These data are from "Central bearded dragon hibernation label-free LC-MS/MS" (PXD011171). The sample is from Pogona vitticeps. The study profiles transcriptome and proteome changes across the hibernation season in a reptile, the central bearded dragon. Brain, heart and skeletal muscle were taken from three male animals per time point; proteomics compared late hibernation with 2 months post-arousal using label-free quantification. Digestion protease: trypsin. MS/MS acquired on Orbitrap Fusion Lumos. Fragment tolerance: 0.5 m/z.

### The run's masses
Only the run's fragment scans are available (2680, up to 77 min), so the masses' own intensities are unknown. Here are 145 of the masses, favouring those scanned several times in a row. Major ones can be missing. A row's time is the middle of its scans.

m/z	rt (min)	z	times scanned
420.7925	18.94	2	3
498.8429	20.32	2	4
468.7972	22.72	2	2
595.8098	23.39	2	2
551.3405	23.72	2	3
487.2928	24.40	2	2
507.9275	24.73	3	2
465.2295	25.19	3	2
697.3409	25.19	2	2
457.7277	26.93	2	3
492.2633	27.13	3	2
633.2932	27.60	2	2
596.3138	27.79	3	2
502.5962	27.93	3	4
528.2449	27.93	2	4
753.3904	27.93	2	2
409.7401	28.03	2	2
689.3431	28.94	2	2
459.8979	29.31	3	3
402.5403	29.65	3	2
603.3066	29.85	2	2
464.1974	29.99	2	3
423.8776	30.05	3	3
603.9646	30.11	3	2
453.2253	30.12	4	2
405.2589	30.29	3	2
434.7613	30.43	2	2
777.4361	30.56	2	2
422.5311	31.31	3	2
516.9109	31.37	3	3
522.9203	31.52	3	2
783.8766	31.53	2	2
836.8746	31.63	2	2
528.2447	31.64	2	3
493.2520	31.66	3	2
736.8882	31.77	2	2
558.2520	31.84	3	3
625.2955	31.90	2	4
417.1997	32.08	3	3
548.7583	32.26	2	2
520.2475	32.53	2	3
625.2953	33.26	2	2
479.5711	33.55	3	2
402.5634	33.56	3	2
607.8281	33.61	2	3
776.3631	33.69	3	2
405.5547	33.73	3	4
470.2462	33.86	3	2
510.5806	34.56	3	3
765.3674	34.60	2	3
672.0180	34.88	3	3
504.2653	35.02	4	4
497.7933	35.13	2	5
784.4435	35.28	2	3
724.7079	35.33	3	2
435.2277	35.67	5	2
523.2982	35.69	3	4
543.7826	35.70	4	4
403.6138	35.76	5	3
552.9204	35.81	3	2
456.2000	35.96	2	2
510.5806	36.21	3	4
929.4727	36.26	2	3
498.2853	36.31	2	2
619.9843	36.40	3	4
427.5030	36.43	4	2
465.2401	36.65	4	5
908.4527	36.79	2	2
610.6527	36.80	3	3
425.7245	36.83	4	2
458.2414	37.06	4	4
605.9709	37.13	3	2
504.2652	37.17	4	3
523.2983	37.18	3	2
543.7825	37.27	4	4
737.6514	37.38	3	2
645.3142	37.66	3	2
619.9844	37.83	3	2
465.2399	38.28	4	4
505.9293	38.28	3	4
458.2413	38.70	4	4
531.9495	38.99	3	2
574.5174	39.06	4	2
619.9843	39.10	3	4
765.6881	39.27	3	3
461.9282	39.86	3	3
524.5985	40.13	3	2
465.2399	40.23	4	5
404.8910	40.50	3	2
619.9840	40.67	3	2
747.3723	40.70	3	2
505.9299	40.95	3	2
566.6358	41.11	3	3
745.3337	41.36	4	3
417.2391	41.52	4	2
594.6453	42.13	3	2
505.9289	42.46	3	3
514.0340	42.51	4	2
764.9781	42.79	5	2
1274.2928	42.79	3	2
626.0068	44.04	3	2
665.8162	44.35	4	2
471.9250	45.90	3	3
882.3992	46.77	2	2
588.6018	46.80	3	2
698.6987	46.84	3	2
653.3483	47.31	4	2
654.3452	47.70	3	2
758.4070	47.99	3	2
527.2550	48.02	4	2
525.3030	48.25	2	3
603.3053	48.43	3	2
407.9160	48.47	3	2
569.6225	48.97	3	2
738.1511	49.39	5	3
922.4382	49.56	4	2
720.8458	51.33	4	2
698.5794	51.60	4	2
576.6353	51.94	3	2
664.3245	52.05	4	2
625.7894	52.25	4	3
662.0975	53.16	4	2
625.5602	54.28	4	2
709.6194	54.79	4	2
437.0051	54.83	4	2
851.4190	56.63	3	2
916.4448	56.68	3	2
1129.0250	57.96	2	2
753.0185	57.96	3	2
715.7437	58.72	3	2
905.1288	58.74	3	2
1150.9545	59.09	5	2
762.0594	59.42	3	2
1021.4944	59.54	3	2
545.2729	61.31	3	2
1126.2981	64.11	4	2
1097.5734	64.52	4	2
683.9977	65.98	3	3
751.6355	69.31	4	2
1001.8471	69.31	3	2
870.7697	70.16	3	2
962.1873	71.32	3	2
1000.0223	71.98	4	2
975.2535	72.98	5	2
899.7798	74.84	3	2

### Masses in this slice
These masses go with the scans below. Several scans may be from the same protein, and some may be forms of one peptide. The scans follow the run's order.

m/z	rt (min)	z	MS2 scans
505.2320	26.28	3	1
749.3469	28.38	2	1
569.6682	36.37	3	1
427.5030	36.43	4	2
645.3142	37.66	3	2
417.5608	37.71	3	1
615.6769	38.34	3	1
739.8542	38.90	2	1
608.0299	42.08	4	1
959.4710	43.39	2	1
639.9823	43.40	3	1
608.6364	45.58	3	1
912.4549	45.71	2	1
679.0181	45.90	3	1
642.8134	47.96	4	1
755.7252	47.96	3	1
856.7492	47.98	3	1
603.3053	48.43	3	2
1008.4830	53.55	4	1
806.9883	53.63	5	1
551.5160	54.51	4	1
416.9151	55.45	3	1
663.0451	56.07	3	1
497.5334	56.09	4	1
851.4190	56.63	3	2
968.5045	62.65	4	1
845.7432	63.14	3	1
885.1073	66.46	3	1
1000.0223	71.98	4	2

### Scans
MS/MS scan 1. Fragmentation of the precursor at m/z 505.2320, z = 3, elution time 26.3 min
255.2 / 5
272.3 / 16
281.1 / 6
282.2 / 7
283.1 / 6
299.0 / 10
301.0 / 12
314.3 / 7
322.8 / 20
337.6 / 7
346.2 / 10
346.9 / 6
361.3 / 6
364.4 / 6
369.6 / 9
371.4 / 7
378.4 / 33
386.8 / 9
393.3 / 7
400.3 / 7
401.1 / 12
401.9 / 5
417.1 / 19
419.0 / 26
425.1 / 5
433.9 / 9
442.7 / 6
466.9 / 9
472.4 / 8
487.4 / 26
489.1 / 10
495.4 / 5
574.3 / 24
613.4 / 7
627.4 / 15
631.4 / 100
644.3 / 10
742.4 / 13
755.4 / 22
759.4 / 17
Match: M[Oxidation]LHDNQQGSSQPR
How sure: 99%
Runners-up: none found
Source protein: PDZ and LIM domain protein 3 (PDLIM3, A0A6J0UD35)
Ions assigned: y6 at 631.4, b6(2+) at 378.4, y4 at 487.4, y5 at 574.3, b6 at 755.4, y7 at 759.4, y2 at 272.3, b5 or y11(2+) at 627.4, y7-17 at 742.4, b5(2+) at 314.3, y3 at 400.3, y7-18(2+) at 371.4, y2-17 at 255.2

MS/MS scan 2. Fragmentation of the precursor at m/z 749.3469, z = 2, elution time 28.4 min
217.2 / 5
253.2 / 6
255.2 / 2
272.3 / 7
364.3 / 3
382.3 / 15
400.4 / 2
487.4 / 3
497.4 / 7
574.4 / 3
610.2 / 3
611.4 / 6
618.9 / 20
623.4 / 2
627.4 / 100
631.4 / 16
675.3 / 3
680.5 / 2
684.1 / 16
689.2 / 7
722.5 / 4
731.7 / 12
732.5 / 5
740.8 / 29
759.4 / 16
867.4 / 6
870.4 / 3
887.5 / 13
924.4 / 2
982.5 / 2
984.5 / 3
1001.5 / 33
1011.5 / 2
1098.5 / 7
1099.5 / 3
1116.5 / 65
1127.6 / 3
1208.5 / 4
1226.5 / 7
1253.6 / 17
Relative to scan 1, the neutral mass is about 15.99 Da lighter. Recurring here: scan 1's y2, y3, y4, y5, y6 and y7.
Match: MLHDNQQGSSQPR
How sure: 99%
Runners-up: none found
Source protein: PDZ and LIM domain protein 3 (PDLIM3, A0A6J0UD35)
Ions assigned: y11(2+) at 627.4, y10 at 1116.5, y9 at 1001.5, y11 at 1253.6, y6 at 631.4, y7 at 759.4, y12(2+) at 684.1, b3 or y3-18 at 382.3, y8 at 887.5, y2 at 272.3, b11 at 1226.5, b4 at 497.4, b5 at 611.4, b7 at 867.4, a2 at 217.2, b6-17 at 722.5, b11-18 at 1208.5, y4 at 487.4, y5 at 574.4, y9-17 at 984.5, y8-17 at 870.4, b3-18 at 364.3, b9 at 1011.5, y3 at 400.4, y2-17 at 255.2, b8 at 924.4

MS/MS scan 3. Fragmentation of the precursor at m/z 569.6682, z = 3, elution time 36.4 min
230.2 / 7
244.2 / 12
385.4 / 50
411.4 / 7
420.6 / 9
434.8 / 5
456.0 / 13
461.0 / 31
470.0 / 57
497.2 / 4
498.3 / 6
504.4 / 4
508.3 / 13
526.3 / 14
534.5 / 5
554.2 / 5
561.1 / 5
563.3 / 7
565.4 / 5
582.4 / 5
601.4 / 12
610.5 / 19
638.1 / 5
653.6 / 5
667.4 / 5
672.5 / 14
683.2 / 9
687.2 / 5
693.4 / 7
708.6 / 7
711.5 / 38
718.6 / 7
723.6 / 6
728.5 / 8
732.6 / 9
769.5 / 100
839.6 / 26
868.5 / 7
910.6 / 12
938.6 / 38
Match: SVRAPVTKVPAGGGSVPK
How sure: 99%
Runners-up: none found
Source protein: PDZ and LIM domain protein 3 (PDLIM3, A0A6J0UD35)
Ions assigned: y9 at 769.5, b9(2+) at 470.0, y9(2+) at 385.4, b7 at 711.5, b9 at 938.6, b9-18(2+) at 461.0, b8 at 839.6, b6 at 610.5, y8 at 672.5, y6-18 at 526.3, y15(3+) or b15(3+) at 456.0, a9 at 910.6, y7 at 601.4, y2 at 244.2, b8(2+) at 420.6, y15(2+) or b15(2+) at 683.2, b16(2+) at 732.6, b7-18 at 693.4, y10 at 868.5, b16-18(2+) at 723.6, y10(2+) at 434.8

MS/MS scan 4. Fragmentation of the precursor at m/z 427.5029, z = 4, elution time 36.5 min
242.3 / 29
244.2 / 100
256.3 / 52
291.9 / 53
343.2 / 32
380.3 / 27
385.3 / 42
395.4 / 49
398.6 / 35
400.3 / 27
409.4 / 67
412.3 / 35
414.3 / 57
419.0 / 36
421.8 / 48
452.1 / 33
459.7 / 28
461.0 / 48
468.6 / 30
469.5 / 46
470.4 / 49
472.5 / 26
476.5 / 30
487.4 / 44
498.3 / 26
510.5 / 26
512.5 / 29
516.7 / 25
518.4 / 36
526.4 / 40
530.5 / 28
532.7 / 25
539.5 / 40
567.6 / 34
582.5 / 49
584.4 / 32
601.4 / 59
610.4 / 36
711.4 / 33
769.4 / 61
The same neutral mass as scan 3, at another charge and at about the same time. The peaks in common include that scan's b6, b7, y2, y7, y9 and y9(2+).
Match: SVRAPVTKVPAGGGSVPK
How sure: 99%
Runners-up: none found
Source protein: PDZ and LIM domain protein 3 (PDLIM3, A0A6J0UD35)
Ions assigned: y2 at 244.2, y9 at 769.4, y7 at 601.4, b4 at 414.3, b5(2+) at 256.3, b12(2+) at 582.5, y5 at 487.4, y9(2+) at 385.3, b10(2+) at 518.4, b6 at 610.4, b7 at 711.4, y3 or b3 at 343.2

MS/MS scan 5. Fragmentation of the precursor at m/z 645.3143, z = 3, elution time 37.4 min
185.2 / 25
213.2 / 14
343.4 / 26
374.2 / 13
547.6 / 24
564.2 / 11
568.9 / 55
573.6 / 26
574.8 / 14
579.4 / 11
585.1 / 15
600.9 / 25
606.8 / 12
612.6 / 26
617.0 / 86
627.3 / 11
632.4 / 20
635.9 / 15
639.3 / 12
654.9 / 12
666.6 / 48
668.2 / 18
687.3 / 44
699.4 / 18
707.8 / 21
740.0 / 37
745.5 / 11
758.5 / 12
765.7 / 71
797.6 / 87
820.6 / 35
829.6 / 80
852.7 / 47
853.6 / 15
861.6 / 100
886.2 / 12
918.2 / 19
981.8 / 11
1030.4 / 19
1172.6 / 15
Match: VLQDM[Oxidation]VSEESDGRPVTR
How sure: 99%
Runners-up: none found
Source protein: PDZ and LIM domain protein 3 (PDLIM3, A0A6J0UD35)
Ions assigned: y15(2+) at 861.6, y14(2+) at 797.6, y11(2+) at 617.0, b15(2+) at 829.6, y12(2+) at 666.6, y13(2+) at 740.0, y16(3+) at 612.6, y10(2+) at 573.6, y6(2+) at 343.4, a2 at 185.2, y16(2+) at 918.2, b2 at 213.2, parent-18(3+) at 639.3

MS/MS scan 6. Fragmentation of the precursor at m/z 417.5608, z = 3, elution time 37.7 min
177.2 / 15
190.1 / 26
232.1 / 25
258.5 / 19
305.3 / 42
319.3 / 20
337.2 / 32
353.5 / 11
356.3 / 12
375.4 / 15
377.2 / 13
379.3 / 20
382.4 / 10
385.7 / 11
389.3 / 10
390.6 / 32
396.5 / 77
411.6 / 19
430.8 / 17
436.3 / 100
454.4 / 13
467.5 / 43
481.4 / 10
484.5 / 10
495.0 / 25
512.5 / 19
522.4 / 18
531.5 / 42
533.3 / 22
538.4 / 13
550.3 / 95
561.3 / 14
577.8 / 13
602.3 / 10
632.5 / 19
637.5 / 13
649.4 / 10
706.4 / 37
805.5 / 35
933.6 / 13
Match: [Acetyl]-M[Oxidation]KKVGVNGFGR
How sure: 99%
Runners-up: none found
Source protein: Glyceraldehyde-3-phosphate dehydrogenase (GAPDH, A0A6J0UNX2)
Ions assigned: y4 at 436.3, y5 at 550.3, y9(2+) at 467.5, y10(2+) at 531.5, y7 at 706.4, y8 at 805.5, b1 at 190.1, y2 at 232.1, y5-17 at 533.3, y3 at 379.3, parent-18(3+) at 411.6, y9 at 933.6, y6 at 649.4, b5 at 602.3

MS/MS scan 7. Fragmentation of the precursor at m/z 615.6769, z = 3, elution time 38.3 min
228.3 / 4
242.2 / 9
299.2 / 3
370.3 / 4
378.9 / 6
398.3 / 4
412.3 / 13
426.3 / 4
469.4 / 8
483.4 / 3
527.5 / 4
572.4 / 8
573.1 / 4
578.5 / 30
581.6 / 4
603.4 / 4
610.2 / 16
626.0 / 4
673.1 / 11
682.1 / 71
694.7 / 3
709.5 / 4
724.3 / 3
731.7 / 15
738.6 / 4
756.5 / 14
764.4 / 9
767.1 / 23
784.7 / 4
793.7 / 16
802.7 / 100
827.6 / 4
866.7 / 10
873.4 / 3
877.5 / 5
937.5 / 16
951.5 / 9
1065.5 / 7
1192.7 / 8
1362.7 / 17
Match: IKAAVPSIKHC[Carbamidomethyl]LDHGAK
How sure: 99%
Runners-up: none found
Source protein: Phosphoglycerate kinase (PGK1, A0A6J0SUG5)
Ions assigned: y15(2+) at 802.7, y12(2+) at 682.1, y16(3+) at 578.5, y14(2+) at 767.1, y12 at 1362.7, y8 at 937.5, y15-18(2+) at 793.7, y13(2+) at 731.7, y4 at 412.3, y12-18(2+) at 673.1, y16(2+) at 866.7, b2 at 242.2, y16-18(3+) or y16-17(3+) at 572.4, y8(2+) at 469.4, y9 at 1065.5, b11(2+) at 603.4, b5 at 483.4

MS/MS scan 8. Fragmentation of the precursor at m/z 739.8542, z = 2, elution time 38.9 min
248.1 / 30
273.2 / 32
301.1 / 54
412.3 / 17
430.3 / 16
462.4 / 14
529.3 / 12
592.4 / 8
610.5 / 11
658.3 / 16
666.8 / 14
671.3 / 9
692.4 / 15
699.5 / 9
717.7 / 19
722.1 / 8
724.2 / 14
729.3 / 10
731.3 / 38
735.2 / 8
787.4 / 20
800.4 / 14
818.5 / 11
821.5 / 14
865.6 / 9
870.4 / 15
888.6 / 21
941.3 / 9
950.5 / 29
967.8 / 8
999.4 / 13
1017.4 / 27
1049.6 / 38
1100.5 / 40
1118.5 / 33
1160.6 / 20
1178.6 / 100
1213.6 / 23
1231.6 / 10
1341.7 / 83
Match: HYEVEETETITK
How sure: 99%
Runners-up: none found
Source protein: Caldesmon isoform X1 (CALD1, A0A6J0V6C4)
Ions assigned: y10 at 1178.6, y11 at 1341.7, b2 at 301.1, b9-18 at 1100.5, y9 at 1049.6, parent-18(2+) at 731.3, b9 at 1118.5, a2 at 273.2, y2 at 248.1, y8 at 950.5, b8 at 1017.4, b10-18 at 1213.6, b7 at 888.6, y10-18 at 1160.6, b6 at 787.4, b3-18 at 412.3, b5 at 658.3, b3 at 430.3, y6 at 692.4, b7-18 at 870.4, y4 at 462.4, y7 at 821.5, b8-18 at 999.4, b4 at 529.3, b10 at 1231.6

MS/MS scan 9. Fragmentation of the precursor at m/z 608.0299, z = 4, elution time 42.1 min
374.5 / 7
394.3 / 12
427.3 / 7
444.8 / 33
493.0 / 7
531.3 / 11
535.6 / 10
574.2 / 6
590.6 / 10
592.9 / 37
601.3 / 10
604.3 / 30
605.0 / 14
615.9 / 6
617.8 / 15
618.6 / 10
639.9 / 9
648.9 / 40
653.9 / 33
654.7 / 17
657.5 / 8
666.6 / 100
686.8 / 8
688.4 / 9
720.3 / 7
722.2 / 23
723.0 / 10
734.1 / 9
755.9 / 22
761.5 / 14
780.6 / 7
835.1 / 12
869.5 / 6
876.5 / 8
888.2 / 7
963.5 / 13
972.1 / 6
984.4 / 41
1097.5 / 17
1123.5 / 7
Match: DKHRHPEC[Carbamidomethyl]FVC[Carbamidomethyl]SDC[Carbamidomethyl]NINLK
How sure: 90%
Runners-up: none found
Source protein: PDZ and LIM domain protein 3 (PDLIM3, A0A6J0UD35)
Ions assigned: b10(2+) at 653.9, b9(2+) at 604.3, y6 at 761.5, y8 at 963.5, b13(2+) at 835.1, y5 at 601.3, b11(2+) at 734.1, y7 at 876.5, y3 at 374.5, y9 at 1123.5, b15(2+) at 972.1, y14-18(2+) at 869.5

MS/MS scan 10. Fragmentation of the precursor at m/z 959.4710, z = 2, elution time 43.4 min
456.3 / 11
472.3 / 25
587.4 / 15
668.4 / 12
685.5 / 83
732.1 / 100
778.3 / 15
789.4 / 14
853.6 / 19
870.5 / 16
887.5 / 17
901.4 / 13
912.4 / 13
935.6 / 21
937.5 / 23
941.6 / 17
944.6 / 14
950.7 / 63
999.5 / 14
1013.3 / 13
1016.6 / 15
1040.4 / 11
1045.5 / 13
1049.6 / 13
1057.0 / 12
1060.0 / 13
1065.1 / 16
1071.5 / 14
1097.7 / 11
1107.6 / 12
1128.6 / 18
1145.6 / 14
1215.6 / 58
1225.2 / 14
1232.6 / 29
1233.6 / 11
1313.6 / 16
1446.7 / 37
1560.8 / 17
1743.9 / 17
Against scan 5, the neutral mass is about 15.99 Da lighter. Moved by the same mass, divided by the ion's charge: scan 5's y13(2+) to 732.1, y14(2+) to 789.4, y15(2+) to 853.6.
Match: VLQDMVSEESDGRPVTR
How sure: 99%
Runners-up: none found
Source protein: PDZ and LIM domain protein 3 (PDLIM3, A0A6J0UD35)
Ions assigned: y13(2+) at 732.1, y6 at 685.5, parent-18(2+) at 950.7, b11-18 at 1215.6, b13 at 1446.7, y11 at 1232.6, y4 at 472.3, y15(2+) at 853.6, y10-17 at 1128.6, b16 at 1743.9, y14-17 at 1560.8, y8 at 887.5, y8-17 at 870.5, y12-18 at 1313.6, y9 at 1016.6, b5 at 587.4, y10 at 1145.6, y9-17 at 999.5, y14(2+) at 789.4, b6-18 or y6-17 at 668.4, b4 at 456.3

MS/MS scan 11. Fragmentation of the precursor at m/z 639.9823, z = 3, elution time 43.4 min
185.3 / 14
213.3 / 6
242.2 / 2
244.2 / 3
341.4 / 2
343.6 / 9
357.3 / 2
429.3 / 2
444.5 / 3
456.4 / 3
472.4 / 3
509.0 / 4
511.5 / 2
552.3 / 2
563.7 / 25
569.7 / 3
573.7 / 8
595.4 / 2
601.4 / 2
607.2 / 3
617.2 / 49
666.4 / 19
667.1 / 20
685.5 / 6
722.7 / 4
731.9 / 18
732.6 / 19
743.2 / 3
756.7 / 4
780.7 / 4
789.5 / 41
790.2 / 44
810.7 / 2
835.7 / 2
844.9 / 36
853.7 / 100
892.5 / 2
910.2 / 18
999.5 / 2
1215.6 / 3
Same neutral mass as scan 10, at another charge and at about the same time. Recurring here: scan 10's b4, y4, y6, y13(2+), y14(2+) and y15(2+).
Match: VLQDMVSEESDGRPVTR
How sure: 99%
Runners-up: none found
Source protein: PDZ and LIM domain protein 3 (PDLIM3, A0A6J0UD35)
Ions assigned: y15(2+) at 853.7, y11(2+) or b11(2+) at 617.2, y14(2+) at 789.5, y15-18(2+) or y15-17(2+) at 844.9, y12(2+) at 666.4, y13(2+) at 731.9, y16(2+) at 910.2, a2 at 185.3, y6(2+) at 343.6, y10(2+) at 573.7, b2 at 213.3, y6 at 685.5, y9(2+) at 509.0, y14-18(2+) at 780.7, y8(2+) at 444.5, y4 at 472.4, b4 at 456.4, y16(3+) at 607.2, y3-18 at 357.3, b3 at 341.4

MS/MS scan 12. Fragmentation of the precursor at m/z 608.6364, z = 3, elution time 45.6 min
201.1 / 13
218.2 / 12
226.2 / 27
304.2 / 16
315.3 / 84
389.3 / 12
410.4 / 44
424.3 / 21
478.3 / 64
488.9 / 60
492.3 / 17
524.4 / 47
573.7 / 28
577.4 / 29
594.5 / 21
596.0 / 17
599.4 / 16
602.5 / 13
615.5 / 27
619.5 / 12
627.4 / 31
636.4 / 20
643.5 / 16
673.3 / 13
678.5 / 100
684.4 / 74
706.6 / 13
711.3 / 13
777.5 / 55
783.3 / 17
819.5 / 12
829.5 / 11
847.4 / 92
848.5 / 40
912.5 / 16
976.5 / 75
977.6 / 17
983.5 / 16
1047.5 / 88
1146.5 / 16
Match: M[Oxidation]RPPEGYEAVTVYPKA
How sure: 99%
Runners-up: none found
Source protein: PDZ and LIM domain protein 3 (PDLIM3, A0A6J0UD35)
Ions assigned: y6 at 678.5, b7 at 847.4, b9 at 1047.5, y3 at 315.3, b8 at 976.5, b6 at 684.4, y4 at 478.3, b8(2+) at 488.9, y7 at 777.5, b9(2+) at 524.4, b5 at 627.4, y5 at 577.4, b10(2+) at 573.7, b11-18(2+) at 615.5, b7(2+) at 424.3, y11(2+) at 599.4, b10 at 1146.5, b2 at 304.2, b3(2+) or y2-17 at 201.1, y7(2+) at 389.3, y2 at 218.2, b7-18 at 829.5

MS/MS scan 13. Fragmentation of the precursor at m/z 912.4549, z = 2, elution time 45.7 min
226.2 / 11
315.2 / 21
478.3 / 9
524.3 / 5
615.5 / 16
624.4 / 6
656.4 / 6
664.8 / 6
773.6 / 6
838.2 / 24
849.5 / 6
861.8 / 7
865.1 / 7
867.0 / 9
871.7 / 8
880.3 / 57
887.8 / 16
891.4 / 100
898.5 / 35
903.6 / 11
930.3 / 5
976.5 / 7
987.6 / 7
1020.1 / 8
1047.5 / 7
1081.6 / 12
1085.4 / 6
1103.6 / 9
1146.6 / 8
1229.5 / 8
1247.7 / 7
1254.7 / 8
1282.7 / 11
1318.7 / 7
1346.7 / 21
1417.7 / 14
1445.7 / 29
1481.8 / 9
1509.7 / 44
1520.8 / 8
The same neutral mass as scan 12, in a different charge state and at about the same time. Recurring here: that scan's b8, b9, b9(2+), b10, y3 and y4.
Match: M[Oxidation]RPPEGYEAVTVYPKA
How sure: 90%
Runners-up: none found
Source protein: PDZ and LIM domain protein 3 (PDLIM3, A0A6J0UD35)
Ions assigned: b13 at 1509.7, y3 at 315.2, b12 at 1346.7, b11-18(2+) at 615.5, parent-18(2+) at 903.6, a13 at 1481.8, y4 at 478.3, y14 at 1520.8, b10 at 1146.6, b11-18 at 1229.5, b9 at 1047.5, b8 at 976.5, b11 at 1247.7, a12 at 1318.7, b12-18(2+) at 664.8, b11(2+) at 624.4, a6 at 656.4, b9(2+) at 524.3

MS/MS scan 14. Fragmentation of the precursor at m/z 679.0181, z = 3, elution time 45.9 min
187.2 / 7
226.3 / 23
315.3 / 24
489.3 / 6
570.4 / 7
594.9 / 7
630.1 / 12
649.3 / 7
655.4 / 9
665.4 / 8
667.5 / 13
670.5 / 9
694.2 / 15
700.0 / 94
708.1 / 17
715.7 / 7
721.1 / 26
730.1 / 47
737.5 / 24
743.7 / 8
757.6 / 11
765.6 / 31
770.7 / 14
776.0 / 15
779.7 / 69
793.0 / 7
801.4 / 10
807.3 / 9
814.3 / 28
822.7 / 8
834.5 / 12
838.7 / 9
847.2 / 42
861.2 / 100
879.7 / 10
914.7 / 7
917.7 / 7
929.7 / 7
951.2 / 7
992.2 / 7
Against scan 13, this peptide measures about 211.14 Da heavier. Shared peaks include that scan's y3. Shifted by that mass, divided by the ion's charge: that scan's b9(2+) to 630.1 (b11(2+) here), b11(2+) to 730.1 (b13(2+) here).
Match: ARMRPPEGYEAVTVYPKA
How sure: 90%
Runners-up: none found
Source protein: PDZ and LIM domain protein 3 (PDLIM3, A0A6J0UD35)
Ions assigned: b15(2+) at 861.2, b14(2+) at 779.7, b13(2+) at 730.1, b13-18(2+) at 721.1, y3 at 315.3, b14-18(2+) at 770.7, b11(2+) at 630.1, b12-18(2+) at 670.5, y9(2+) at 489.3

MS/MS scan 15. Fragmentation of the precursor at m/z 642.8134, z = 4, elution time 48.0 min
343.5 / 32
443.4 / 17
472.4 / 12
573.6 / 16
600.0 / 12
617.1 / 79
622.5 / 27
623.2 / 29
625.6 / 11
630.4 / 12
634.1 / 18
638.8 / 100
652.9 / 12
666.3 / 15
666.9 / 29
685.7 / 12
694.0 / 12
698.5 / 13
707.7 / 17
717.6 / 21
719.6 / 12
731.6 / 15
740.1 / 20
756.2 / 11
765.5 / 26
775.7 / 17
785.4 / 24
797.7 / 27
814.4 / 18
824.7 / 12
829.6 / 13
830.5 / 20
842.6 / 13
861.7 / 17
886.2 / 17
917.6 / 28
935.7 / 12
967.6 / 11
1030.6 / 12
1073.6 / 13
Relative to scan 5, the neutral mass is about 634.30 Da heavier. The peaks in common include that scan's y6(2+), y11(2+), y12(2+), y13(2+), y14(2+) and y15(2+).
Match: QSGSFKVLQDM[Oxidation]VSEESDGRPVTR
How sure: 99%
Runners-up: none found
Source protein: PDZ and LIM domain protein 3 (PDLIM3, A0A6J0UD35)
Ions assigned: y11(2+) at 617.1, y6(2+) at 343.5, y14(2+) at 797.7, y21(3+) at 785.4, b8-17 at 830.5, y13(2+) at 740.1, y22(3+) at 814.4, y15(2+) at 861.7, y12(2+) at 666.3, b10-17 at 1073.6, y4 at 472.4, y17(2+) at 967.6

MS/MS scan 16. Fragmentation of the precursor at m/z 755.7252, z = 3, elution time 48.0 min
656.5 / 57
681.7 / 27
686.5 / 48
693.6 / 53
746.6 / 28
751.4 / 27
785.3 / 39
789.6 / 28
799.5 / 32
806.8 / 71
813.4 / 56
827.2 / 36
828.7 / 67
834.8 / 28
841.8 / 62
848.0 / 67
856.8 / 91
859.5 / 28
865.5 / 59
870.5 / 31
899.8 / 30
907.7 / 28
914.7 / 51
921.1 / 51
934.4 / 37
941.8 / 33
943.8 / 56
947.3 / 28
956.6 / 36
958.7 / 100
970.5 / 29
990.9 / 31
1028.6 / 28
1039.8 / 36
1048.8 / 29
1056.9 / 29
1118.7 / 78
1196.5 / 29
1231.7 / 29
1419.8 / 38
Match: STPSSVSTVSTIC[Carbamidomethyl]PTELKAATK
How sure: 90%
Runners-up: none found
Source protein: PDZ and LIM domain protein 3 (PDLIM3, A0A6J0UD35)
Ions assigned: y9 at 958.7, y10 at 1118.7, b17-18(2+) at 865.5, y13 at 1419.8, y19(2+) at 990.9, y11 at 1231.7, y18(2+) at 947.3

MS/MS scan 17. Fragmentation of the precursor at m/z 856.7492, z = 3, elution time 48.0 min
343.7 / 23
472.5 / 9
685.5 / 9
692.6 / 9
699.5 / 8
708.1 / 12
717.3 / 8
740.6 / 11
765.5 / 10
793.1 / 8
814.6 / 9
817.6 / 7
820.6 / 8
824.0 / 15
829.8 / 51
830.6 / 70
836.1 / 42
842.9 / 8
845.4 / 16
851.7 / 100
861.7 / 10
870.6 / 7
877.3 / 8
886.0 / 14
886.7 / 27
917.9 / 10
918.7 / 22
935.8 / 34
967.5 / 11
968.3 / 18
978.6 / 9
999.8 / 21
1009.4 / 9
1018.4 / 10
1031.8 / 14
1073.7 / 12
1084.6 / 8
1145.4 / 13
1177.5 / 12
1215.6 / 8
The same neutral mass as scan 15, in a different charge state and at about the same time. Shared peaks include that scan's y4, y15(2+) and y17(2+).
Match: QSGSFKVLQDM[Oxidation]VSEESDGRPVTR
How sure: 90%
Runners-up: none found
Source protein: PDZ and LIM domain protein 3 (PDLIM3, A0A6J0UD35)
Ions assigned: y18(2+) at 1031.8, y10 at 1145.4, b10-17 at 1073.7, y21(2+) at 1177.5, y17(2+) at 967.5, y15(2+) at 861.7, y16(2+) at 917.9, y6 at 685.5, y4 at 472.5, b7-17 at 717.3, y11-17 at 1215.6, y8-17 at 870.6

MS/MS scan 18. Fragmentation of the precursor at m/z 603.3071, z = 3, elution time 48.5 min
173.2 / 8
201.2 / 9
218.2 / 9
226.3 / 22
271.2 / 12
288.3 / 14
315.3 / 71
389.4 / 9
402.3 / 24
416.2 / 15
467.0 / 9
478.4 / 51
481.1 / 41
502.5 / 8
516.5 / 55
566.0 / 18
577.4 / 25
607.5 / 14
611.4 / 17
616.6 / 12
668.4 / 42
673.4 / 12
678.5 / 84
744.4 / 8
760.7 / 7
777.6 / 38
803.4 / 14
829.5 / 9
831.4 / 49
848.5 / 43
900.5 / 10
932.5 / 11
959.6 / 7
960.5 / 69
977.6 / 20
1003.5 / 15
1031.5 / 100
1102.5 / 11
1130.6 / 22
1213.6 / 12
Against scan 12, this peptide measures about 15.99 Da lighter. The peaks in common include scan 12's y2, y3, y4, y5, y6, y7 and y7(2+). Shifted by that mass: scan 12's b2 to 288.3, b5 to 611.4, b6 to 668.4, b7 to 831.4, b8 to 960.5.
Match: MRPPEGYEAVTVYPKA
How sure: 99%
Runners-up: none found
Source protein: PDZ and LIM domain protein 3 (PDLIM3, A0A6J0UD35)
Ions assigned: b9 at 1031.5, y6 at 678.5, y3 at 315.3, b8 at 960.5, b9(2+) at 516.5, y4 at 478.4, b7 at 831.4, y8 at 848.5, b6 at 668.4, b8(2+) at 481.1, y7 at 777.6, y5 at 577.4, b10 at 1130.6, y9 at 977.6, b10(2+) at 566.0, b5 at 611.4, b2 at 288.3, b11-18(2+) at 607.5, b11(2+) at 616.6, b2-17 at 271.2, b11-18 at 1213.6, y2 at 218.2, y7(2+) at 389.4, y2-17 at 201.2, y14(2+) at 760.7, y9-18 at 959.6

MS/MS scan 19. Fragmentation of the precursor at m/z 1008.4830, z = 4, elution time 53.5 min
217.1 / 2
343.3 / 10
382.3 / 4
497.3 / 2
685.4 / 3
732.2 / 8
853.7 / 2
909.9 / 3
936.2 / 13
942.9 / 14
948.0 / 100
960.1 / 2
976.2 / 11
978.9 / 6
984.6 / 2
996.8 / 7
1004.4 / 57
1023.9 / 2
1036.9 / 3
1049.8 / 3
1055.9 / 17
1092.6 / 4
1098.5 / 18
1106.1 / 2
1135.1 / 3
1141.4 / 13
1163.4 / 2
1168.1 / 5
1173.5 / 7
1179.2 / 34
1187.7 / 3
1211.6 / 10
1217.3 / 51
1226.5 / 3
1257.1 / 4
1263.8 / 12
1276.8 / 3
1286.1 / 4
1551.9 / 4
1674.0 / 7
Against scan 11, the neutral mass is about 2112.98 Da heavier. Recurring here: scan 11's y6, y6(2+), y15(2+) and y16(2+).
Match: MLHDNQQGSSQPRQSGSFKVLQDMVSEESDGRPVTR
How sure: 90%
Runners-up: none found
Source protein: PDZ and LIM domain protein 3 (PDLIM3, A0A6J0UD35)
Ions assigned: parent-18(4+) at 1004.4, y33(3+) at 1217.3, y32(3+) at 1179.2, b10 at 1098.5, y29(3+) at 1055.9, y25(3+) at 936.2, y33-18(3+) or y33-17(3+) at 1211.6, y6(2+) at 343.3, y13(2+) or y19(3+) at 732.2, b30(2+) at 1674.0, b3 at 382.3, y16(2+) at 909.9, y6 at 685.4, b11 at 1226.5, y15(2+) at 853.7, b4 at 497.3, a2 at 217.1, b21(2+) at 1163.4, b18-18(2+) at 984.6, y18(2+) at 1023.9

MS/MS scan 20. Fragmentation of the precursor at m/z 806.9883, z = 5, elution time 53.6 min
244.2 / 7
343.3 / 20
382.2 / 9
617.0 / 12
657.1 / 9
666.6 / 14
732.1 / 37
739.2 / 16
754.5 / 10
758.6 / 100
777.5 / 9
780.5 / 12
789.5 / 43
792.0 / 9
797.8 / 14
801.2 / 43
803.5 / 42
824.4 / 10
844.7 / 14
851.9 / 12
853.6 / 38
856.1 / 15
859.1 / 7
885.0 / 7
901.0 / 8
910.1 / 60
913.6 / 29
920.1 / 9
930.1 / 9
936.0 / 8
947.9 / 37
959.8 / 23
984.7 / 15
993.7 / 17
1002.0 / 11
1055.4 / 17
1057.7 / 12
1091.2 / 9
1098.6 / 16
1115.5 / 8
The same neutral mass as scan 19, at another charge and at about the same time. The peaks in common include scan 19's b3, y6(2+), y15(2+), y16(2+) and y25(3+).
Match: MLHDNQQGSSQPRQSGSFKVLQDMVSEESDGRPVTR
How sure: 90%
Runners-up: none found
Source protein: PDZ and LIM domain protein 3 (PDLIM3, A0A6J0UD35)
Ions assigned: y16(2+) at 910.1, y14(2+) at 789.5, parent-18(5+) at 803.5, y15(2+) at 853.6, y19(3+) or y13(2+) at 732.1, y17(2+) at 959.8, y6(2+) at 343.3, b18(2+) at 993.7, b6 at 739.2, b18-18(2+) at 984.7, y12(2+) at 666.6, y11(2+) at 617.0, b19(2+) at 1057.7, b3 at 382.2, b17(2+) at 920.1, y25(3+) at 936.0

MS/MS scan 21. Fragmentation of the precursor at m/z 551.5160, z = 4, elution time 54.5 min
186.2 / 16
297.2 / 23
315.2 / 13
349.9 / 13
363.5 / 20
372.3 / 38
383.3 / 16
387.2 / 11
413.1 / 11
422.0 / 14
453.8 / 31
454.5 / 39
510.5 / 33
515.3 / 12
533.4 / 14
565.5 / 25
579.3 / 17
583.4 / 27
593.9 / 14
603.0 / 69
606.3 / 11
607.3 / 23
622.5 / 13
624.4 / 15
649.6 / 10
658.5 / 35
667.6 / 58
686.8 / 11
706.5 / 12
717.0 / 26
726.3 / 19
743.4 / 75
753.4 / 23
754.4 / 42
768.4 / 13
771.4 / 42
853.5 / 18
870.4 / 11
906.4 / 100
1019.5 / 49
Match: QKGYFFVEGQLYC[Carbamidomethyl]EAHAR
How sure: 99%
Runners-up: none found
Source protein: PDZ and LIM domain protein 3 (PDLIM3, A0A6J0UD35)
Ions assigned: y7 at 906.4, y6 at 743.4, y10(2+) at 603.0, y11(2+) at 667.6, y8 at 1019.5, b6-17 at 754.4, b6 at 771.4, y4 at 454.5, y6(2+) at 372.3, y11-18(2+) at 658.5, y8(2+) at 510.5, y7(2+) at 453.8, y5 at 583.4, y12(2+) at 717.0, y9-18(2+) at 565.5, b5-17 at 607.3, b3-17 at 297.2, b6-18 at 753.4, y6-17 at 726.3, b7-17 at 853.5, y3 at 383.3, b5 at 624.4, y10-18(2+) at 593.9, b7 at 870.4, b5-18 at 606.3, b11(2+) at 649.6

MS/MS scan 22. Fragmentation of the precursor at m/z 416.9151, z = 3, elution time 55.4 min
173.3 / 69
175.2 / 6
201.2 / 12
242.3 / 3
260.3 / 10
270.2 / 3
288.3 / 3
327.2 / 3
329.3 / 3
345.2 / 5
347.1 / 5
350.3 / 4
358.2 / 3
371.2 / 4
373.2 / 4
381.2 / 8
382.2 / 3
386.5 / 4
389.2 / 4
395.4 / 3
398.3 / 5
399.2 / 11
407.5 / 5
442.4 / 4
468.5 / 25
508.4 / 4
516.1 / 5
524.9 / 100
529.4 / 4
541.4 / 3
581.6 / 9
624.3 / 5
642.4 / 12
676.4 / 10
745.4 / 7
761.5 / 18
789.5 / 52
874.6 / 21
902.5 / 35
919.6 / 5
Match: SLLGRDVTFLK
How sure: 99%
Runners-up: none found
Source protein: Phosphoglycerate kinase (PGK1, A0A6J0SUG5)
Ions assigned: y9(2+) at 524.9, a2 at 173.3, y8(2+) at 468.5, b6 at 642.4, b2 at 201.2, y2 at 260.3, y10(2+) at 581.6, y3 at 407.5, y4 at 508.4, y2-18 at 242.3

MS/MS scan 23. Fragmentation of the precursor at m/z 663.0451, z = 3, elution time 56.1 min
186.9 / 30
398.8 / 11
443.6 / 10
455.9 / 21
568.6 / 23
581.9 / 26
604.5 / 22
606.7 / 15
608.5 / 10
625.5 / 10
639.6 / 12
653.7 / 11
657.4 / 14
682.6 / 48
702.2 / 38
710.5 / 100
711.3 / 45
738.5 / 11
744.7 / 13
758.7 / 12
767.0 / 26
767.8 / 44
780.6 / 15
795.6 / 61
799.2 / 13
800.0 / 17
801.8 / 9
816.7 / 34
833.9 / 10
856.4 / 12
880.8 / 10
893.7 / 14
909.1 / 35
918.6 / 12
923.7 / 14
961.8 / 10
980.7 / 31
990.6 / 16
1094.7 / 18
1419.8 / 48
Match: AVGKVIPDLNGKLTGMAFR
How sure: 99%
Runners-up: none found
Source protein: Glyceraldehyde-3-phosphate dehydrogenase (GAPDH, A0A6J0UNX2)
Ions assigned: y13(2+) at 710.5, y7 at 795.6, y6 at 682.6, y13 at 1419.8, y17(2+) at 909.1, y15(2+) at 816.7, y9 at 980.7, y14(2+) at 767.0, b6 at 568.6, y11(2+) at 604.5, y10 at 1094.7, b8 at 780.6, y17(3+) at 606.7, y8 at 923.7, b9 at 893.7, parent-18(3+) at 657.4, y18(3+) at 639.6, b13(2+) at 653.7, y16(2+) at 880.8, b17(2+) at 833.9

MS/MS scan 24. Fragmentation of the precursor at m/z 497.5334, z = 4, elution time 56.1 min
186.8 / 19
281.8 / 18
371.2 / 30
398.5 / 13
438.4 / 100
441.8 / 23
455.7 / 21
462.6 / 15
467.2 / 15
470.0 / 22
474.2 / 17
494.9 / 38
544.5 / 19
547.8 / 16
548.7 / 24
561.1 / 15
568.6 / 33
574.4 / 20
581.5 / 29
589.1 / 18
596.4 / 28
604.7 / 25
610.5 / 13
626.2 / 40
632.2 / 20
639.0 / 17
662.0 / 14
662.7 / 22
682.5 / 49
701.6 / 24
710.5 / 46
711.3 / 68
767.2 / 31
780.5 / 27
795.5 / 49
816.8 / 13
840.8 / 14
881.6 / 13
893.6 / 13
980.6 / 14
Same neutral mass as scan 23, in a different charge state and at about the same time. The peaks in common include that scan's b9, y6, y7, y9, y11(2+), y13(2+), y14(2+) and y15(2+).
Match: AVGKVIPDLNGKLTGMAFR
How sure: 99%
Runners-up: none found
Source protein: Glyceraldehyde-3-phosphate dehydrogenase (GAPDH, A0A6J0UNX2)
Ions assigned: b5-17 or b9-18(2+) at 438.4, y6 at 682.5, y7 at 795.5, y13(2+) at 710.5, b6 at 568.6, y14(2+) at 767.2, y5 at 581.5, b8 at 780.5, y11(2+) at 604.7, y13-18(2+) at 701.6, y12(3+) at 441.8, b14(3+) at 470.0, y13(3+) at 474.2, y10(2+) at 547.8, y8(2+) at 462.6, y9 at 980.6, y12(2+) at 662.0, b9 at 893.6, y15(2+) at 816.8, y7(2+) or b12(3+) at 398.5

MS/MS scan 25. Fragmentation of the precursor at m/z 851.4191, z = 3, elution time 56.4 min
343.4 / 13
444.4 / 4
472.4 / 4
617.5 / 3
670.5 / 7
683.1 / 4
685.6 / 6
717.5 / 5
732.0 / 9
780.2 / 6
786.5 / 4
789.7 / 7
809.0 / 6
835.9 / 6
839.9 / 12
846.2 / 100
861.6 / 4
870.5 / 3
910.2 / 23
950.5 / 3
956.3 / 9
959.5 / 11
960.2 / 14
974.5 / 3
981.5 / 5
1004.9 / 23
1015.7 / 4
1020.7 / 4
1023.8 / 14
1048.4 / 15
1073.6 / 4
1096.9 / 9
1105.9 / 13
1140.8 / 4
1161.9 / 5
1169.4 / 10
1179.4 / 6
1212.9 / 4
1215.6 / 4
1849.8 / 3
Relative to scan 15, this peptide measures about 15.99 Da lighter. The peaks in common include that scan's y4 and y6(2+). Shifted by that mass, divided by the ion's charge: that scan's y14(2+) to 789.7, y17(2+) to 959.5, y22(3+) to 809.0.
Match: QSGSFKVLQDMVSEESDGRPVTR
How sure: 99%
Runners-up: none found
Source protein: PDZ and LIM domain protein 3 (PDLIM3, A0A6J0UD35)
Ions assigned: parent-17(3+) at 846.2, y16(2+) at 910.2, y18(2+) at 1023.8, y6(2+) at 343.4, y17(2+) at 959.5, y21(2+) at 1169.4, y19(2+) at 1096.9, y13(2+) or y19(3+) at 732.0, y14(2+) at 789.7, y6 at 685.6, y22(3+) at 809.0, b7-17 at 717.5, y22(2+) at 1212.9, y4 at 472.4, b10-17 at 1073.6, y11-17 at 1215.6, y20(2+) at 1140.8, y8(2+) at 444.4, y17-18(2+) at 950.5, b17-18 at 1849.8, y8-17 at 870.5

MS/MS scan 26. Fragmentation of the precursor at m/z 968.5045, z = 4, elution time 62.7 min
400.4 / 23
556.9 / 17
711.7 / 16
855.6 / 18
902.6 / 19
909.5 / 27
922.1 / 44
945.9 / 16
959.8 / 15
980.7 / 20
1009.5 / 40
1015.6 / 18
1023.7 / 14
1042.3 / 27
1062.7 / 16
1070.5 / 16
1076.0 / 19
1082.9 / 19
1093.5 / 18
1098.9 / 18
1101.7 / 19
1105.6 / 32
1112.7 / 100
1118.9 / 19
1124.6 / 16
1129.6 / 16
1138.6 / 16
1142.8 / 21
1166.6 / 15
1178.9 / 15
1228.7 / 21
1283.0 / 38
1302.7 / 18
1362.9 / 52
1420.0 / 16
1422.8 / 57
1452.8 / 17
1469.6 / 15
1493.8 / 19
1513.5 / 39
Match: STPSSVSTVSTIC[Carbamidomethyl]PTELKAATKMAPNVPLEMELPGVK
How sure: 99%
Runners-up: none found
Source protein: PDZ and LIM domain protein 3 (PDLIM3, A0A6J0UD35)
Ions assigned: y10 at 1112.7, y13 at 1422.8, y25(2+) at 1362.9, b20(2+) or y28(3+) at 1009.5, y28(2+) at 1513.5, y24(2+) at 1283.0, y29(3+) at 1042.3, y4 at 400.4, y35(3+) at 1228.7, y30(3+) at 1076.0, y8 at 902.6, y14 at 1493.8, y9 at 1015.6, y24(3+) at 855.6, y10(2+) at 556.9, b12-18 at 1129.6, b22(2+) at 1124.6, y20(2+) at 1062.7

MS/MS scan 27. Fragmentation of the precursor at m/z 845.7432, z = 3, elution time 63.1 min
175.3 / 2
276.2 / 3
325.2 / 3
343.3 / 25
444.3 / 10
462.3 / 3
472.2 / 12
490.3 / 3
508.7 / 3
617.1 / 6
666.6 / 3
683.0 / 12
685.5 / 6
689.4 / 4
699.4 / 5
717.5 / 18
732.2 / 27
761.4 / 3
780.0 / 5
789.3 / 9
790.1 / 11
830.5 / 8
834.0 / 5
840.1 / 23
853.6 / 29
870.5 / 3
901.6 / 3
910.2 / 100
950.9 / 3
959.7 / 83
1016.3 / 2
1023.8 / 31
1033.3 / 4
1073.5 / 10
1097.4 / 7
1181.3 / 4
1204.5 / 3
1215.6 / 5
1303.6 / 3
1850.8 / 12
Compared with scan 25, the neutral mass is about 17.03 Da lighter. The peaks in common include scan 25's y6, y8(2+), y14(2+), y16(2+), y17(2+), y18(2+) and y19(2+).
Match: [Gln->pyro-Glu]-QSGSFKVLQDMVSEESDGRPVTR
How sure: 99%
Runners-up: none found
Source protein: PDZ and LIM domain protein 3 (PDLIM3, A0A6J0UD35)
Ions assigned: y16(2+) at 910.2, y17(2+) at 959.7, y18(2+) at 1023.8, y15(2+) at 853.6, y13(2+) at 732.2, y6(2+) or b4 at 343.3, parent-18(3+) at 840.1, b7 at 717.5, y18(3+) or b19-18(3+) at 683.0, b17 at 1850.8, y4 or b5-18 at 472.2, b10 at 1073.5, y8(2+) at 444.3, y14(2+) at 789.3, b8 at 830.5, y19(2+) at 1097.4, y6 at 685.5, y11(2+) at 617.1, y11-17 at 1215.6, y21(3+) at 780.0, b7-18 at 699.4, b22(2+) at 1181.3, a7 at 689.4, y12(2+) at 666.6, b5 at 490.3, y9(2+) at 508.7, b4-18 at 325.2, a5 at 462.3, y2 at 276.2, b12 at 1303.6, y8-17 at 870.5, b11 at 1204.5, y1 at 175.3

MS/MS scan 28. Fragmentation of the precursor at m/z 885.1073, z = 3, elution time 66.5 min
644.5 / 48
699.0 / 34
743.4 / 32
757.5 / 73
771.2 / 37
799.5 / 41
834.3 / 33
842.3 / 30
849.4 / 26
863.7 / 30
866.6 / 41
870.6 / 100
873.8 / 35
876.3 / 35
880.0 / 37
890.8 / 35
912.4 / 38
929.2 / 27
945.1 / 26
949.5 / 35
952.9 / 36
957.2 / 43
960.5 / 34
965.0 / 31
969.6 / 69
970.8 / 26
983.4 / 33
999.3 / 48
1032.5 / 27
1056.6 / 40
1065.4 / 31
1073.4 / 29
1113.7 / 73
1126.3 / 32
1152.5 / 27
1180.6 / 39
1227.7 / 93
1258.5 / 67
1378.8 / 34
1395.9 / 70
Match: C[Carbamidomethyl]VGPEVEAAC[Carbamidomethyl]ANPANGSVILLENLR
How sure: 90%
Runners-up: none found
Source protein: Phosphoglycerate kinase (PGK1, A0A6J0SUG5)
Ions assigned: y7 at 870.6, y11 at 1227.7, y6 at 757.5, y10 at 1113.7, y13 at 1395.9, y8 at 969.6, b12 at 1258.5, y5 at 644.5, b16(2+) at 799.5, y9 at 1056.6, b15(2+) or b7 at 771.2, b8 at 842.3, b10 at 1073.4

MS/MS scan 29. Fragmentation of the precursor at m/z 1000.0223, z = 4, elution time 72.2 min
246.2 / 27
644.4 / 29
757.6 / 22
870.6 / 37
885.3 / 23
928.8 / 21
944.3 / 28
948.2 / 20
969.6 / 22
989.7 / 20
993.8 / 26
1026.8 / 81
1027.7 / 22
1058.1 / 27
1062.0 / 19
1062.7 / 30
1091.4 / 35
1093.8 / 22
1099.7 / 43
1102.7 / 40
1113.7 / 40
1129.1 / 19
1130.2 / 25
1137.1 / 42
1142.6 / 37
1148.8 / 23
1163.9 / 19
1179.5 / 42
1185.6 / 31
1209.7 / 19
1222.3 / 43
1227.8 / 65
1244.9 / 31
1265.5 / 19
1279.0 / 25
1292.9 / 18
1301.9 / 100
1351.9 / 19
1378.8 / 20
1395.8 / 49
Against scan 28, the neutral mass is about 1343.76 Da heavier. Recurring here: that scan's y5, y6, y7, y8, y10, y11 and y13.
Match: SLLGRDVTFLKNC[Carbamidomethyl]VGPEVEAAC[Carbamidomethyl]ANPANGSVILLENLR
How sure: 90%
Runners-up: none found
Source protein: Phosphoglycerate kinase (PGK1, A0A6J0SUG5)
Ions assigned: b24(2+) at 1301.9, y11 at 1227.8, y13 at 1395.8, y10 at 1113.7, b10 at 1102.7, y7 at 870.6, b23(2+) at 1244.9, y5 at 644.4, b17(2+) at 944.3, b19(2+) at 1058.1, b18(2+) at 993.8, y6 at 757.6, y8 at 969.6, b20(2+) at 1093.8, y13-17 at 1378.8, b9 at 989.7, b21(2+) at 1129.1, b24-18(2+) at 1292.9

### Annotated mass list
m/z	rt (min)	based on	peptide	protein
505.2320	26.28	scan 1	M[Oxidation]LHDNQQGSSQPR	PDLIM3
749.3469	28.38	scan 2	MLHDNQQGSSQPR	PDLIM3
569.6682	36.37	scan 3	SVRAPVTKVPAGGGSVPK	PDLIM3
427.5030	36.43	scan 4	SVRAPVTKVPAGGGSVPK	PDLIM3
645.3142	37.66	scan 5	VLQDM[Oxidation]VSEESDGRPVTR	PDLIM3
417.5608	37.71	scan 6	[Acetyl]-M[Oxidation]KKVGVNGFGR	GAPDH
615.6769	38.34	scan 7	IKAAVPSIKHC[Carbamidomethyl]LDHGAK	PGK1
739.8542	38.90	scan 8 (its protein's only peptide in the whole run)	HYEVEETETITK	CALD1 (rests on one peptide)
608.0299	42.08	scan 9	DKHRHPEC[Carbamidomethyl]FVC[Carbamidomethyl]SDC[Carbamidomethyl]NINLK	PDLIM3
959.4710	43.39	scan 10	VLQDMVSEESDGRPVTR	PDLIM3
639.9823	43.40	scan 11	VLQDMVSEESDGRPVTR	PDLIM3
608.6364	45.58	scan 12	M[Oxidation]RPPEGYEAVTVYPKA	PDLIM3
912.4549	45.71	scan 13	M[Oxidation]RPPEGYEAVTVYPKA	PDLIM3
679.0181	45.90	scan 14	ARMRPPEGYEAVTVYPKA	PDLIM3
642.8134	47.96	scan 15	QSGSFKVLQDM[Oxidation]VSEESDGRPVTR	PDLIM3
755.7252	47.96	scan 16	STPSSVSTVSTIC[Carbamidomethyl]PTELKAATK	PDLIM3
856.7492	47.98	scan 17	QSGSFKVLQDM[Oxidation]VSEESDGRPVTR	PDLIM3
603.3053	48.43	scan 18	MRPPEGYEAVTVYPKA	PDLIM3
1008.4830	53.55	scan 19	MLHDNQQGSSQPRQSGSFKVLQDMVSEESDGRPVTR	PDLIM3
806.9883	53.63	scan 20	MLHDNQQGSSQPRQSGSFKVLQDMVSEESDGRPVTR	PDLIM3
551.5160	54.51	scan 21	QKGYFFVEGQLYC[Carbamidomethyl]EAHAR	PDLIM3
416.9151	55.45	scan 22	SLLGRDVTFLK	PGK1
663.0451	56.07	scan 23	AVGKVIPDLNGKLTGMAFR	GAPDH
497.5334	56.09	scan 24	AVGKVIPDLNGKLTGMAFR	GAPDH
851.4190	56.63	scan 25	QSGSFKVLQDMVSEESDGRPVTR	PDLIM3
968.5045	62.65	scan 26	STPSSVSTVSTIC[Carbamidomethyl]PTELKAATKMAPNVPLEMELPGVK	PDLIM3
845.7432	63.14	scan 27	[Gln->pyro-Glu]-QSGSFKVLQDMVSEESDGRPVTR	PDLIM3
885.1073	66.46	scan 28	C[Carbamidomethyl]VGPEVEAAC[Carbamidomethyl]ANPANGSVILLENLR	PGK1
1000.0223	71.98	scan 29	SLLGRDVTFLKNC[Carbamidomethyl]VGPEVEAAC[Carbamidomethyl]ANPANGSVILLENLR	PGK1

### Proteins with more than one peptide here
- Scans 1, 2, 3, 4, 5, 9, 10, 11, 12, 13, 14, 15, 16, 17, 18, 19, 20, 21, 25, 26 and 27: 11 peptides of PDZ and LIM domain protein 3 (PDLIM3, A0A6J0UD35). These scans cover residues 148-184, 236-289 and 309-363 of its 363 residues.
- Scans 6, 23 and 24: 2 peptides of Glyceraldehyde-3-phosphate dehydrogenase (GAPDH, A0A6J0UNX2). These scans cover residues 1-11 and 214-232 of its 333 residues.
- Scans 7, 22, 28 and 29: 4 peptides of Phosphoglycerate kinase (PGK1, A0A6J0SUG5). These scans cover residues 40-56 and 87-123 of its 417 residues.